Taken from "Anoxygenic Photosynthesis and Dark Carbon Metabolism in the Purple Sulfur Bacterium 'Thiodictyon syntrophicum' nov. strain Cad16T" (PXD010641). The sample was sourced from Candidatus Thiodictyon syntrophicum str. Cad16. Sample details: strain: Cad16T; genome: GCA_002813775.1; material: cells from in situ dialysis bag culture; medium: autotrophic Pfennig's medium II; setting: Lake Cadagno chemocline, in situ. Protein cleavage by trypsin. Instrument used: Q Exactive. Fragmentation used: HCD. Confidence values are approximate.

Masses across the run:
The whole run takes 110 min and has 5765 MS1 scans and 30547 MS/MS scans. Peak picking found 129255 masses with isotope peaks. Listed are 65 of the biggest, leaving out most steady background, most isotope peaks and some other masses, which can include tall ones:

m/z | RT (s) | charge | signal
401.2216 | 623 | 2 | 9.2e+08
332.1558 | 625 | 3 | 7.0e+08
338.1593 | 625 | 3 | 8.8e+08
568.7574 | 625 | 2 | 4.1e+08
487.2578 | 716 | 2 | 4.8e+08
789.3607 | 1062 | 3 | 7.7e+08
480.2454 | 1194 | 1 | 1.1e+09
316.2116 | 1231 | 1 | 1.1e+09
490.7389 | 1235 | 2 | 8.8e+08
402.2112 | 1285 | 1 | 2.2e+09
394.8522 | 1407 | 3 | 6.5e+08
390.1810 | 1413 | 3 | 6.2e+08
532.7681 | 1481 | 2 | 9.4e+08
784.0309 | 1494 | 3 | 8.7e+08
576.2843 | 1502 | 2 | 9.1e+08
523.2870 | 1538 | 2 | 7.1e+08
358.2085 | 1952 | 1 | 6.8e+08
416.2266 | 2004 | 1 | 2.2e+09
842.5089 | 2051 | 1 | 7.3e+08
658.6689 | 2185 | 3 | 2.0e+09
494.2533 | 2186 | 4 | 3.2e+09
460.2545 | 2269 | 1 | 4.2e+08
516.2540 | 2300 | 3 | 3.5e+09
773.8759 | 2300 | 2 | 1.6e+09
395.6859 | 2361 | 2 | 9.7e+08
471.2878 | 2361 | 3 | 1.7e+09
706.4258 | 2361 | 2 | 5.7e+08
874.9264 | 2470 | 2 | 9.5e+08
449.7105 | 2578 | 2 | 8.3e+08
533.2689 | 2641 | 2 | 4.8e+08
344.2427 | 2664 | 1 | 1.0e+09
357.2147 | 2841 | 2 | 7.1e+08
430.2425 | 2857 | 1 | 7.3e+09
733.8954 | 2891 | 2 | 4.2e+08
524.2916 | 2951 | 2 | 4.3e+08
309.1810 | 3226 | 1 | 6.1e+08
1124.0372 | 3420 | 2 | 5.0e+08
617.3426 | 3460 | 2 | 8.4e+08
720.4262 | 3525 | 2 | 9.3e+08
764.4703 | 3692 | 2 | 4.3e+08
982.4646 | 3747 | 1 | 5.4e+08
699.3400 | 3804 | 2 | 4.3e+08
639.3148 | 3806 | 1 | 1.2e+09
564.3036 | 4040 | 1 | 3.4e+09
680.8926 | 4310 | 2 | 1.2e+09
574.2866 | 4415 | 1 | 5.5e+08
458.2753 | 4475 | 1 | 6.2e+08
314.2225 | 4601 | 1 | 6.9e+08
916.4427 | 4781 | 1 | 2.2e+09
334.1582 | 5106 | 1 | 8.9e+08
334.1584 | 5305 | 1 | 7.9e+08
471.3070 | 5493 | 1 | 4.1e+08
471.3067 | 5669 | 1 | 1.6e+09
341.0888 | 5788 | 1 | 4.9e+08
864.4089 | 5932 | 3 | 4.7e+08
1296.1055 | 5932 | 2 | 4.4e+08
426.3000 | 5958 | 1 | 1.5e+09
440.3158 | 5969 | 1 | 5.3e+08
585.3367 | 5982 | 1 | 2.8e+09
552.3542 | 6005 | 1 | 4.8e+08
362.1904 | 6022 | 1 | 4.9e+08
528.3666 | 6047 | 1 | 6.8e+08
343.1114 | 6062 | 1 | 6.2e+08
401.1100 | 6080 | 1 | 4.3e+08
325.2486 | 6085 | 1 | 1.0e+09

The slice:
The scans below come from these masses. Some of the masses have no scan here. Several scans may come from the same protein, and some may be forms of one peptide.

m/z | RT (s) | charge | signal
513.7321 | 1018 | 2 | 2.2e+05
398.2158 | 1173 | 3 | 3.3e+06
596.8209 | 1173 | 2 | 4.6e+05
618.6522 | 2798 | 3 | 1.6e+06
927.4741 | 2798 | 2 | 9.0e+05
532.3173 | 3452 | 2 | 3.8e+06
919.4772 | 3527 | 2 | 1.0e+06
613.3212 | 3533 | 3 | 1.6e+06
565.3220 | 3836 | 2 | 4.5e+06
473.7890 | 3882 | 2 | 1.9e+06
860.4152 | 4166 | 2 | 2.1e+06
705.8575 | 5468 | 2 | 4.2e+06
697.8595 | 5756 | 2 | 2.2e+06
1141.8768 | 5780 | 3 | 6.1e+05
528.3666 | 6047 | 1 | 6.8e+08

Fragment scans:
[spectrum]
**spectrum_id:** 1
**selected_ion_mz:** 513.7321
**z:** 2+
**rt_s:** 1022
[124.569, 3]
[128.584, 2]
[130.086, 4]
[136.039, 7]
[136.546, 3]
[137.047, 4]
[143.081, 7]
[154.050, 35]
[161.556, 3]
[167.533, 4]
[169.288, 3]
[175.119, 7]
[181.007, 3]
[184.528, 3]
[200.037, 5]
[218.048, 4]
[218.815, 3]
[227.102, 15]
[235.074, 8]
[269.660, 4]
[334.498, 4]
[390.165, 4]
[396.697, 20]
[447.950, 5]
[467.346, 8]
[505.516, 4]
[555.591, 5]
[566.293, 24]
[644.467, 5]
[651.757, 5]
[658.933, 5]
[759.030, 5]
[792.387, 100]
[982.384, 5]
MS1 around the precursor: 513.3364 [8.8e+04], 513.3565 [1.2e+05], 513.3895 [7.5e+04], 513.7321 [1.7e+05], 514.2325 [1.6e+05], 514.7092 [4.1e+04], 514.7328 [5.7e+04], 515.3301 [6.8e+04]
Match: SM[Oxidation]PEYVER (90%)
Peak annotations: 175.119 = y1 | 227.102 = internal PE | 235.074 = b2 | 390.165 = internal PEY | 396.697 = y6^2 | 566.293 = y4 | 792.387 = y6

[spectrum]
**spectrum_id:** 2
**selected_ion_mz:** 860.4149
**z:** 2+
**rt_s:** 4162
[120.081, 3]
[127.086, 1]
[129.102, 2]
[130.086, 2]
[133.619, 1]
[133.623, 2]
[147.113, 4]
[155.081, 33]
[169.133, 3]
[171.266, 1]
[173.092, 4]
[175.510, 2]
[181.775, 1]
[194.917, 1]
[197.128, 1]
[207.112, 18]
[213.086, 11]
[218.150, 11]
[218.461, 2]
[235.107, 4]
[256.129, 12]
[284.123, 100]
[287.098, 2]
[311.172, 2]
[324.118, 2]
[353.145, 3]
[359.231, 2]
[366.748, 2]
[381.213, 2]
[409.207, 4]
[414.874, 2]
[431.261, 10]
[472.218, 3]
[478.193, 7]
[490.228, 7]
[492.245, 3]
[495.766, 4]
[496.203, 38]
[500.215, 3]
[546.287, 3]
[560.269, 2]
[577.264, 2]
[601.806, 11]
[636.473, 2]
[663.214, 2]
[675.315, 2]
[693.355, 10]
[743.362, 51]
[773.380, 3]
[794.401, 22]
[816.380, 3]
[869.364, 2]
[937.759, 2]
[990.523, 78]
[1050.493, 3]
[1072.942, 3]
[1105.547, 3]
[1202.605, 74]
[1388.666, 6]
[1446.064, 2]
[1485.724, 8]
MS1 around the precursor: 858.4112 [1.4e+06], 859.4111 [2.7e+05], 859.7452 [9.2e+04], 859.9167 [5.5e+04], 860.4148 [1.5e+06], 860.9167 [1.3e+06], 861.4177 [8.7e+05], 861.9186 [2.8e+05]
Match: SFPGEPDPVTFDNVAK (99%)
Peak annotations: 120.081 = imm(F) | 127.086 = internal PG-28 | 129.102 = y1-18 | 130.086 = y1-17 | 147.113 = y1 | 155.081 = internal PG | 169.133 = internal PV-28 | 197.128 = internal PV | 207.112 = a2 | 213.086 = internal PD | 218.150 = y2 | 235.107 = b2 | 284.123 = internal PGE | 409.207 = internal PDPV | 431.261 = y4 | 478.193 = internal TFDN | 495.766 = y9^2 | 496.203 = internal PGEPD | 500.215 = b5-18 | 546.287 = y5 | 560.269 = internal PVTFD | 601.806 = y11^2 | 693.355 = y6 | 743.362 = y14^2 | 794.401 = y7 | 990.523 = y9 | 1105.547 = y10 | 1202.605 = y11 | 1388.666 = y13 | 1485.724 = y14

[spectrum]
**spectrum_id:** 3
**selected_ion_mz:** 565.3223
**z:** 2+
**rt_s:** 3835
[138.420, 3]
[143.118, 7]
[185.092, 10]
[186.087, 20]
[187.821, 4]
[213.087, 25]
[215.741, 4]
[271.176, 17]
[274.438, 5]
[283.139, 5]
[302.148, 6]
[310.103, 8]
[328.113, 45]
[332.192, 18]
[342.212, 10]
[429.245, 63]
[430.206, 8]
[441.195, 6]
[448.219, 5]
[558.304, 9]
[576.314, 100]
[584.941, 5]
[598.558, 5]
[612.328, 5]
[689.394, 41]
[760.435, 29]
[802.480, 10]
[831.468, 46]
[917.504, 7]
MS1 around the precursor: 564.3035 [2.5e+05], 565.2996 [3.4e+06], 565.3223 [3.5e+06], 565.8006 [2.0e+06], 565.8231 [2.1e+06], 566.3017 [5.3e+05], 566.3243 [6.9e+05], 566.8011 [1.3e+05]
Match: GAGLAALPFGAGK (99%)
Peak annotations: 186.087 = b3 | 302.148 = internal PFG | 332.192 = y4 | 430.206 = internal PFGAG | 576.314 = y6 | 689.394 = y7 | 760.435 = y8 | 831.468 = y9
Probable second peptide in the scan: DPDLIFPGQK (2+, m/z 565.30): 213.087 = b2 | 328.113 = b3 | 429.245 = y4 | 441.195 = b4 | 802.480 = y7 | 917.504 = y8

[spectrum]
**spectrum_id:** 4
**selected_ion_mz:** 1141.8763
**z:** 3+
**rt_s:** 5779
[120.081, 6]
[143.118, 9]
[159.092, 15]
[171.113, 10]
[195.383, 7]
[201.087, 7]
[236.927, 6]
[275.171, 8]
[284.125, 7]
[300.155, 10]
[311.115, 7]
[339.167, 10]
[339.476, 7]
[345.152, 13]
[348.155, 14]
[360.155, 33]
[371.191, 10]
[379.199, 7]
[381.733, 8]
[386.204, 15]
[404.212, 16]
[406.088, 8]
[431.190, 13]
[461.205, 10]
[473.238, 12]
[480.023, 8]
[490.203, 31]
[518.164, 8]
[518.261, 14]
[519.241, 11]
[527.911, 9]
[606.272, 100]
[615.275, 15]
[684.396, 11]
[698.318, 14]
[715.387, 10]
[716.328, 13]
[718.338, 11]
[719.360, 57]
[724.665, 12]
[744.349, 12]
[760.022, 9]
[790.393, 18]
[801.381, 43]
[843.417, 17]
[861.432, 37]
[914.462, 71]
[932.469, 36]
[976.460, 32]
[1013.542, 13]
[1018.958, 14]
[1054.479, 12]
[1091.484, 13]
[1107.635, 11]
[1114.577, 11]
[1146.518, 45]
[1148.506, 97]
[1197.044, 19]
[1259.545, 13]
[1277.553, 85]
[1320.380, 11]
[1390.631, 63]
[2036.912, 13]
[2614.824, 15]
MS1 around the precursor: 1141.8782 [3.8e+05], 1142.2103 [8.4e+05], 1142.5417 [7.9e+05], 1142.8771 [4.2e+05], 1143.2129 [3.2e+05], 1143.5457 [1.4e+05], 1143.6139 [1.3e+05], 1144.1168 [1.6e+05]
Match: AVEAFEATLVTPSAPFDTWLEGDDAALSDEQK (99%)
Peak annotations: 120.081 = imm(F) | 143.118 = a2 | 159.092 = imm(W) | 171.113 = b2 | 201.087 = internal EA | 275.171 = y2 | 300.155 = b3 | 348.155 = internal EAF | 360.155 = internal PFD | 371.191 = b4 | 386.204 = y3-18 | 404.212 = y3 | 431.190 = internal APFD | 461.205 = internal PFDT | 518.261 = b5 | 519.241 = y4 | 606.272 = y5 | 615.275 = internal PSAPFD | 718.338 = b7 | 719.360 = y6 | 790.393 = y7 | 801.381 = b8-18 | 843.417 = y8-18 | 861.432 = y8 | 914.462 = b9-18 | 932.469 = b9 | 976.460 = y9 | 1018.958 = y18^2 | 1054.479 = y19^2 | 1091.484 = y10 | 1114.577 = b11-18 | 1146.518 = y21^2 | 1148.506 = y11 | 1197.044 = y22^2 | 1259.545 = y12-18 | 1277.553 = y12 | 1390.631 = y13 | 2036.912 = y18

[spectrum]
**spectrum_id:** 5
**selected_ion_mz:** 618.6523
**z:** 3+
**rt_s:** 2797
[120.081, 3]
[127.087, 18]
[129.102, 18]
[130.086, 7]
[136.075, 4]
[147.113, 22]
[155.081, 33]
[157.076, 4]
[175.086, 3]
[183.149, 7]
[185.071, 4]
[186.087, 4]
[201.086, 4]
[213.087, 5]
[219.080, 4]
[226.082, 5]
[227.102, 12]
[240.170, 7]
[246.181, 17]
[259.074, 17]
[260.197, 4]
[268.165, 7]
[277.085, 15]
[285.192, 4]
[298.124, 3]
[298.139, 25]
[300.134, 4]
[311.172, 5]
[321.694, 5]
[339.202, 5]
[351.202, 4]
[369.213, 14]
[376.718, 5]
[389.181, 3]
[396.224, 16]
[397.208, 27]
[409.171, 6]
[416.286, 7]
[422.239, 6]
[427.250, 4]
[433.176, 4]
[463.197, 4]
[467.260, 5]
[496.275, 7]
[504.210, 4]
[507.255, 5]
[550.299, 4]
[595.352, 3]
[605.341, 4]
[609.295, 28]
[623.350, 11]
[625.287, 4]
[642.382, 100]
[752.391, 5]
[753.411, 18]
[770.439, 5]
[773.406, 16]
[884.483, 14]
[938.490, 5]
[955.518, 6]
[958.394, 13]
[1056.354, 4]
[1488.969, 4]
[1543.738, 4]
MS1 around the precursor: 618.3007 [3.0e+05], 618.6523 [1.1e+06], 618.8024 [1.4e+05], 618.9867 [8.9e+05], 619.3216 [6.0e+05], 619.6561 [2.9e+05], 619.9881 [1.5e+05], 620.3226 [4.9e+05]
Match: GPIQAGVEM[Oxidation]ANQPEAVVK (99%)
Peak annotations: 127.087 = a2 | 129.102 = y1-18 | 130.086 = y1-17 | 147.113 = y1 | 155.081 = b2 | 186.087 = internal AN | 201.086 = internal EA | 219.080 = internal M[Oxidation]A | 227.102 = internal PE | 240.170 = a3 | 246.181 = y2 | 259.074 = internal EM[Oxidation]-18 | 268.165 = b3 | 277.085 = internal EM[Oxidation] | 298.139 = internal PEA | 321.694 = y6^2 | 339.202 = internal PIQ | 376.718 = y7-18^2 | 396.224 = b4 | 397.208 = internal PEAV | 416.286 = y4 | 433.176 = internal GVEM[Oxidation] | 467.260 = b5 | 496.275 = internal PEAVV | 507.255 = b6-17 | 595.352 = a7 | 605.341 = b7-18 | 623.350 = b7 | 642.382 = y6 | 752.391 = b8 | 753.411 = y7-17 | 770.439 = y7 | 884.483 = y8 | 938.490 = y9-17 | 955.518 = y9

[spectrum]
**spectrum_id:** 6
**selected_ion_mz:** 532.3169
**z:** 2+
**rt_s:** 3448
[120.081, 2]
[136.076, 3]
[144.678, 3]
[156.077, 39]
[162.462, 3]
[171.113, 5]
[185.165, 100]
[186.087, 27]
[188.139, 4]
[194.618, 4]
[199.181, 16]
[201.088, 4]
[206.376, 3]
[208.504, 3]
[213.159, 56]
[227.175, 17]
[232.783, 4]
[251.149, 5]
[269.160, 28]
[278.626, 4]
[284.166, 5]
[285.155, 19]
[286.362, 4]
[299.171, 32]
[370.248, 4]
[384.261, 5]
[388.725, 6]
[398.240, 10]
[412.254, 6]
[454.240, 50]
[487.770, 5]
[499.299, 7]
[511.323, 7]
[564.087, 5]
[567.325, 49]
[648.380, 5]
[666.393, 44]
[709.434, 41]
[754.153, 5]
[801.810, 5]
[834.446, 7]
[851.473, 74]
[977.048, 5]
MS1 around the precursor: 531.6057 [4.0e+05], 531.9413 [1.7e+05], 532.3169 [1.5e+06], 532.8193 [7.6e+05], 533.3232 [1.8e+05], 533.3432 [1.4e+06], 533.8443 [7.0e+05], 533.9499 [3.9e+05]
Match: not identified

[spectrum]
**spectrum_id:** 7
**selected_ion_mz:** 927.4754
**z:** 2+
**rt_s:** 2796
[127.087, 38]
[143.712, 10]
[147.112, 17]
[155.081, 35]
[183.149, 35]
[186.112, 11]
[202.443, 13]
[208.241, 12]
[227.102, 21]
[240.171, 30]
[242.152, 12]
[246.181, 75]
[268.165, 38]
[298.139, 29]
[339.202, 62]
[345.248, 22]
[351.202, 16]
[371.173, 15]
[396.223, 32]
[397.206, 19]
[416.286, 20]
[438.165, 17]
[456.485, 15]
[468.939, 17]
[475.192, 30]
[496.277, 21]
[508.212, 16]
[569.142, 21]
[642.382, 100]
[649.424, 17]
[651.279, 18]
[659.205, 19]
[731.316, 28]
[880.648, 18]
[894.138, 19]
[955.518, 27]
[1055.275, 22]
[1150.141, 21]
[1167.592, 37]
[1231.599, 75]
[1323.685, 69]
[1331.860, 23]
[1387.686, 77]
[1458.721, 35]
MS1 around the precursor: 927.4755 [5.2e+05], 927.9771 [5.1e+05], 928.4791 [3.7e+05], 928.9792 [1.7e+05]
Same neutral mass as scan 5, in a different charge state and at about the same time. The peaks in common include that scan's b2, b3, b4, y1, y2, y4, y6 and y9.
Match: GPIQAGVEM[Oxidation]ANQPEAVVK (99%)
Peak annotations: 127.087 = a2 | 147.112 = y1 | 155.081 = b2 | 227.102 = internal PE | 240.171 = a3 | 246.181 = y2 | 268.165 = b3 | 298.139 = internal PEA | 339.202 = internal PIQ | 345.248 = y3 | 396.223 = b4 | 397.206 = internal PEAV | 416.286 = y4 | 496.277 = internal PEAVV | 642.382 = y6 | 955.518 = y9 | 1167.592 = y11-64 | 1231.599 = y11 | 1323.685 = y13-64 | 1387.686 = y13 | 1458.721 = y14

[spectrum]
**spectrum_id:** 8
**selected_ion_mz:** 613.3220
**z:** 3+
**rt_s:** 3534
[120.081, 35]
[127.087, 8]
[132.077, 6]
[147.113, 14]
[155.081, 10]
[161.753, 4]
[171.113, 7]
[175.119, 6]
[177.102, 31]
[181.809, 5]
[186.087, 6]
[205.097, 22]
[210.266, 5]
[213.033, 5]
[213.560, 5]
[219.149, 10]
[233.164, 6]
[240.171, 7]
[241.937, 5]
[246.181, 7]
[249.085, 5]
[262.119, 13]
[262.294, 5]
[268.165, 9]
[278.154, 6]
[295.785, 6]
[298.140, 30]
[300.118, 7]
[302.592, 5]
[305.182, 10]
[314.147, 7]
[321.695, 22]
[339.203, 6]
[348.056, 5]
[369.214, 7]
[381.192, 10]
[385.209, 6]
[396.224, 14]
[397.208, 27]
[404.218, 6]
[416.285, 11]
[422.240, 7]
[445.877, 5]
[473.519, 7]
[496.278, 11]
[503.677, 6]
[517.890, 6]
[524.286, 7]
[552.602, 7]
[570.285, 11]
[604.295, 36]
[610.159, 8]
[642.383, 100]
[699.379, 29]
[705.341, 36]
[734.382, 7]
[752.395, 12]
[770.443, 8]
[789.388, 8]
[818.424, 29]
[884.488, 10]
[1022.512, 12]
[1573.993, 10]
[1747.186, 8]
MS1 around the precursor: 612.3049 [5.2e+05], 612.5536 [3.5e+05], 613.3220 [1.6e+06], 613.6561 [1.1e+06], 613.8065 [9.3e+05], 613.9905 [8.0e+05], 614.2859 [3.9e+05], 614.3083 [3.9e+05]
Compared with scan 5, the neutral mass is about 15.99 Da lighter. Recurring here: that scan's b8, y1, y2, y4, y6, y6^2, y7 and y8.
Match: GPIQAGVEMANQPEAVVK (99%)
Peak annotations: 127.087 = a2 | 147.113 = y1 | 155.081 = b2 | 240.171 = a3 | 246.181 = y2 | 268.165 = b3 | 298.140 = internal PEA | 314.147 = internal ANQ | 321.695 = y6^2 | 339.203 = internal PIQ | 396.224 = b4 | 397.208 = internal PEAV | 416.285 = y4 | 496.278 = internal PEAVV | 524.286 = b6 | 642.383 = y6 | 734.382 = b8-18 | 752.395 = b8 | 770.443 = y7 | 884.488 = y8
Probable second peptide in the scan: GFGFITPSDGTK (2+, m/z 613.81): 205.097 = b2 | 262.119 = b3 | 305.182 = y3 | 604.295 = y6 | 705.341 = y7 | 818.424 = y8 | 1022.512 = y10

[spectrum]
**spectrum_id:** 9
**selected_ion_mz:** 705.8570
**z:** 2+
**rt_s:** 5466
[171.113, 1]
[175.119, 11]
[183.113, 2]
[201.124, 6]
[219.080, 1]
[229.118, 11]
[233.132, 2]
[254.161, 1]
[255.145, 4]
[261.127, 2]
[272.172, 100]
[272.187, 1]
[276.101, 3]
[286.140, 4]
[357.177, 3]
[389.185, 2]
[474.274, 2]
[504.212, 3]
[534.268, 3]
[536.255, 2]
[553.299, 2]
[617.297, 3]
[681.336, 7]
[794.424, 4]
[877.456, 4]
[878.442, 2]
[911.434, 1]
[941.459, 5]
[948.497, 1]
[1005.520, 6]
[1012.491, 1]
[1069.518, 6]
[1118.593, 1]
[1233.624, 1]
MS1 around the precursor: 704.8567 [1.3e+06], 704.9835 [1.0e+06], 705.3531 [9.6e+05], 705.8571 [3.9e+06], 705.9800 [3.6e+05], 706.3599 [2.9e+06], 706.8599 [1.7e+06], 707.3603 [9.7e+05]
Match: IDLGAM[Oxidation]LFFDPR (99%)
Peak annotations: 171.113 = internal LG | 175.119 = y1 | 201.124 = a2 | 219.080 = internal AM[Oxidation] | 229.118 = b2 | 233.132 = internal M[Oxidation]L-28 | 254.161 = y2-18 | 255.145 = y2-17 | 261.127 = internal M[Oxidation]L | 272.172 = y2 | 276.101 = internal GAM[Oxidation] | 286.140 = internal DLG | 357.177 = internal DLGA | 389.185 = internal LGAM[Oxidation] | 534.268 = y4 | 553.299 = b6-64 | 617.297 = b6 | 681.336 = y5 | 794.424 = y6 | 877.456 = b8 | 941.459 = y7 | 948.497 = y8-64 | 1005.520 = y9-64 | 1012.491 = y8 | 1069.518 = y9 | 1118.593 = y10-64 | 1233.624 = y11-64

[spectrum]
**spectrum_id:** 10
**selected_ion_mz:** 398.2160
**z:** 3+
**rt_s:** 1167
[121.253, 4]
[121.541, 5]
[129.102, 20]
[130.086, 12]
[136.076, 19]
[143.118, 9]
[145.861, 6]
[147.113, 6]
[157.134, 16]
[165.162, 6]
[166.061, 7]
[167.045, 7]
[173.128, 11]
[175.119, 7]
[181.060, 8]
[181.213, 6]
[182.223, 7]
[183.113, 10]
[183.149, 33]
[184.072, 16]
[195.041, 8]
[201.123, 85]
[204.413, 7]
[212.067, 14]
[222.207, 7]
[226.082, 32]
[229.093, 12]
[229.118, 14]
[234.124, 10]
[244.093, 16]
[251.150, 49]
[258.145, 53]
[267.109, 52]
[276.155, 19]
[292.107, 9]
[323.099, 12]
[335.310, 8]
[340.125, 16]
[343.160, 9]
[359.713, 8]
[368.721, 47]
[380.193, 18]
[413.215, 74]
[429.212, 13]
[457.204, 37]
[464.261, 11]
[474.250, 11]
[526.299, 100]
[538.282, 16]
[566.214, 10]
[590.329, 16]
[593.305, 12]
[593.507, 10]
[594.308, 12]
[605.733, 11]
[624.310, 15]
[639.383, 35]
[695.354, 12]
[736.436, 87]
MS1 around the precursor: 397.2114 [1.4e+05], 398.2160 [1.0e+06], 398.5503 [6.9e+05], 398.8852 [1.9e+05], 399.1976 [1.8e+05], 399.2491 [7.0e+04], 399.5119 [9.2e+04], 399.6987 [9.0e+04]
Match: VENNPLIHEK (99%)
Peak annotations: 129.102 = y1-18 | 130.086 = y1-17 | 147.113 = y1 | 201.123 = a2 | 226.082 = internal EN-18 | 229.093 = internal NN | 229.118 = b2 | 244.093 = internal EN | 251.150 = internal IH | 258.145 = y2-18 | 267.109 = internal HE | 276.155 = y2 | 343.160 = b3 | 359.713 = y6-18^2 | 368.721 = y6^2 | 380.193 = internal IHE | 413.215 = y3 | 429.212 = a4 | 457.204 = b4 | 474.250 = y8-17^2 | 526.299 = y4 | 538.282 = y9-18^2 | 590.329 = internal PLIHE | 639.383 = y5 | 736.436 = y6

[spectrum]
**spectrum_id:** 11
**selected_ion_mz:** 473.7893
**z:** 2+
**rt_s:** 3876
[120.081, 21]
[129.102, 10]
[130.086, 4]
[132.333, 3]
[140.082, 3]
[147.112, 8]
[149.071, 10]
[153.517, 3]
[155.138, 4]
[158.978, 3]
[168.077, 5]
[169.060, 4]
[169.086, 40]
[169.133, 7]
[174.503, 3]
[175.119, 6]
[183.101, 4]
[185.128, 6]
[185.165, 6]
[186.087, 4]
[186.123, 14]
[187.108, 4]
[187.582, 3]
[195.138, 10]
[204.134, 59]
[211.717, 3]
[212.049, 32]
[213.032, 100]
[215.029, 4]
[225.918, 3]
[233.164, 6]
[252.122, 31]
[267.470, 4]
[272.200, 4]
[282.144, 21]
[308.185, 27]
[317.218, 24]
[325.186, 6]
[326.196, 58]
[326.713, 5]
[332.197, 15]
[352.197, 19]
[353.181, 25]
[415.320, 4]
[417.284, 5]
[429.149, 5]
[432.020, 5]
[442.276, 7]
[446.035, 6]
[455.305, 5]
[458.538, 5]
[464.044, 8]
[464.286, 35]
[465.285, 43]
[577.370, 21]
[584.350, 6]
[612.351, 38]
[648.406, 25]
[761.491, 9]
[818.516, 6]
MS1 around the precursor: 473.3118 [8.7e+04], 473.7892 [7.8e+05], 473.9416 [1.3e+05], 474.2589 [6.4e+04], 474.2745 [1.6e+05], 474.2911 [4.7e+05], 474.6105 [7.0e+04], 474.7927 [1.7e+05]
Match: QGLALFIGK (99%)
Peak annotations: 120.081 = imm(F) | 129.102 = y1-18 | 130.086 = y1-17 | 147.112 = y1 | 168.077 = b2-18 | 169.060 = b2-17 | 185.128 = internal LA | 186.087 = b2 | 186.123 = y2-18 | 187.108 = y2-17 | 204.134 = y2 | 282.144 = b3-17 | 317.218 = y3 | 332.197 = internal ALF | 352.197 = b4-18 | 353.181 = b4-17 | 464.286 = y4 | 577.370 = y5 | 612.351 = b6-18 | 648.406 = y6 | 761.491 = y7 | 818.516 = y8

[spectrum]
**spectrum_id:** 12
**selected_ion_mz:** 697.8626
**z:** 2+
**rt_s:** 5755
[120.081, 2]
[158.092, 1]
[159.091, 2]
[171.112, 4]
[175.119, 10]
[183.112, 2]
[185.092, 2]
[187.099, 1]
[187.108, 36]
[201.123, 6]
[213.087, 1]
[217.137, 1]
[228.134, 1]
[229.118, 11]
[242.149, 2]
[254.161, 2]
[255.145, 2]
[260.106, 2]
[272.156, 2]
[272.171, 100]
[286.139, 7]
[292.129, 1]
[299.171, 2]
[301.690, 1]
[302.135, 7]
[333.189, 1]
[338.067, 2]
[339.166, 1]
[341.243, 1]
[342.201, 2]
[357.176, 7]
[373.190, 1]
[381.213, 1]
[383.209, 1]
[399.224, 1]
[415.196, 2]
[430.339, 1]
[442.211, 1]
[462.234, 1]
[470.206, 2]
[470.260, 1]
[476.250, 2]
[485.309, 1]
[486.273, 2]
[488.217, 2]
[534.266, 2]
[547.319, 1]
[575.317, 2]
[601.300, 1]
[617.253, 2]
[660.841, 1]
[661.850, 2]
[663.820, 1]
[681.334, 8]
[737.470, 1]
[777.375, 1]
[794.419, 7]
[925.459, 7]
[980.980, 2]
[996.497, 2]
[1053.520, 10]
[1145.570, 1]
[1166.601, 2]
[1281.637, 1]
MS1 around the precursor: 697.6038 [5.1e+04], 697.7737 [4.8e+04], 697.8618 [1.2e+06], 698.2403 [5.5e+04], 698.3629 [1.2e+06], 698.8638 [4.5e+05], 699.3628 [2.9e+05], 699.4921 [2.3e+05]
Relative to scan 9, this peptide measures about 15.99 Da lighter. Recurring here: that scan's b2, y1, y2, y4, y5 and y6. Moved by the same mass: that scan's b6 to 601.300, y7 to 925.459, y8 to 996.497, y9 to 1053.520.
Match: IDLGAMLFFDPR (99%)
Peak annotations: 120.081 = imm(F) | 158.092 = y1-17 | 171.112 = internal LG | 175.119 = y1 | 185.092 = internal DP-28 | 201.123 = a2 | 213.087 = internal DP | 229.118 = b2 | 242.149 = internal LGA | 254.161 = y2-18 | 255.145 = y2-17 | 260.106 = internal GAM | 272.171 = y2 | 286.139 = internal DLG | 342.201 = b3 | 357.176 = internal DLGA | 373.190 = internal LGAM | 381.213 = b4-18 | 399.224 = b4 | 470.260 = b5 | 534.266 = y4 | 601.300 = b6 | 681.334 = y5 | 794.419 = y6 | 925.459 = y7 | 996.497 = y8 | 1053.520 = y9 | 1166.601 = y10 | 1281.637 = y11

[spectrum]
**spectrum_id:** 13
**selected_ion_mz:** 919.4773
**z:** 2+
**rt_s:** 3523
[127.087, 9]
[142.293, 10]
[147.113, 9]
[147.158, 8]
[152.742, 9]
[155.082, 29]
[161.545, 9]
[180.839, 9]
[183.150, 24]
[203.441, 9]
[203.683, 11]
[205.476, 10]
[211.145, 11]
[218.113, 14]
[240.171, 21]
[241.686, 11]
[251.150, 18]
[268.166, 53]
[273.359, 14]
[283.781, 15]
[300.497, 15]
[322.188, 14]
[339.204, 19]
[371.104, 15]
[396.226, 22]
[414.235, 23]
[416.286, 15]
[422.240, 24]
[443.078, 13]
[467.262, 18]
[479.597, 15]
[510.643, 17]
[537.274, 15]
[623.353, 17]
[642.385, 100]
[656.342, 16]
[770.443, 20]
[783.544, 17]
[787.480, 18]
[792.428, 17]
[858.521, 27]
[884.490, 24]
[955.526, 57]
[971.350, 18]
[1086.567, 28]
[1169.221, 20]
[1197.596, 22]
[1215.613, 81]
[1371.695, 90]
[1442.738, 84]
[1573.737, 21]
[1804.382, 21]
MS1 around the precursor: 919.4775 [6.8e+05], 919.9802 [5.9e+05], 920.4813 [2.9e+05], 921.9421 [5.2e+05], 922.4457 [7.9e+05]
Same neutral mass as scan 8, in a different charge state and at about the same time. Shared peaks include scan 8's b2, b3, b4, y1, y4, y6, y7 and y8.
Match: GPIQAGVEMANQPEAVVK (99%)
Peak annotations: 127.087 = a2 | 147.113 = y1 | 155.082 = b2 | 183.150 = internal PI-28 | 211.145 = internal PI | 240.171 = a3 | 268.166 = b3 | 339.204 = internal PIQ | 396.226 = b4 | 416.286 = y4 | 467.262 = b5 | 623.353 = b7 | 642.385 = y6 | 770.443 = y7 | 884.490 = y8 | 955.526 = y9 | 1086.567 = y10 | 1197.596 = y11-18 | 1215.613 = y11 | 1371.695 = y13 | 1442.738 = y14

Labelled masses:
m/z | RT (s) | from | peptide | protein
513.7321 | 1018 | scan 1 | SM[Oxidation]PEYVER | Cytochrome C peroxidase (A0A2K8UB42)
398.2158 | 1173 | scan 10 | VENNPLIHEK | Cytochrome C peroxidase (A0A2K8UB42)
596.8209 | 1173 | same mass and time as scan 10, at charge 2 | VENNPLIHEK | Cytochrome C peroxidase (A0A2K8UB42)
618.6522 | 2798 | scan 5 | GPIQAGVEM[Oxidation]ANQPEAVVK | Cytochrome C peroxidase (A0A2K8UB42)
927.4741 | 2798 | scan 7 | GPIQAGVEM[Oxidation]ANQPEAVVK | Cytochrome C peroxidase (A0A2K8UB42)
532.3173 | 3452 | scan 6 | not assigned | -
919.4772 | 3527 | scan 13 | GPIQAGVEMANQPEAVVK | Cytochrome C peroxidase (A0A2K8UB42)
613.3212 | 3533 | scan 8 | GPIQAGVEMANQPEAVVK | Cytochrome C peroxidase (A0A2K8UB42)
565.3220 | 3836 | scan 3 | GAGLAALPFGAGK | Cytochrome C peroxidase (A0A2K8UB42)
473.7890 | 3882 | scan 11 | QGLALFIGK | Cytochrome C peroxidase (A0A2K8UB42)
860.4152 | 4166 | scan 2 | SFPGEPDPVTFDNVAK | Cytochrome C peroxidase (A0A2K8UB42)
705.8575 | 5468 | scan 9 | IDLGAM[Oxidation]LFFDPR | Cytochrome C peroxidase (A0A2K8UB42)
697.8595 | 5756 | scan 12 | IDLGAMLFFDPR | Cytochrome C peroxidase (A0A2K8UB42)
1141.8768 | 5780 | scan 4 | AVEAFEATLVTPSAPFDTWLEGDDAALSDEQK | Cytochrome C peroxidase (A0A2K8UB42)
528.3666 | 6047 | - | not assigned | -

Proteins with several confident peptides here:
- Scans 1, 2, 3, 4, 5, 7, 8, 9, 10, 11, 12 and 13: 8 peptides of Cytochrome C peroxidase (THSYN_18875, A0A2K8UB42, Candidatus Thiodictyon). These scans cover residues 33-67, 132-149, 153-160 and 164-220 of its 348 residues.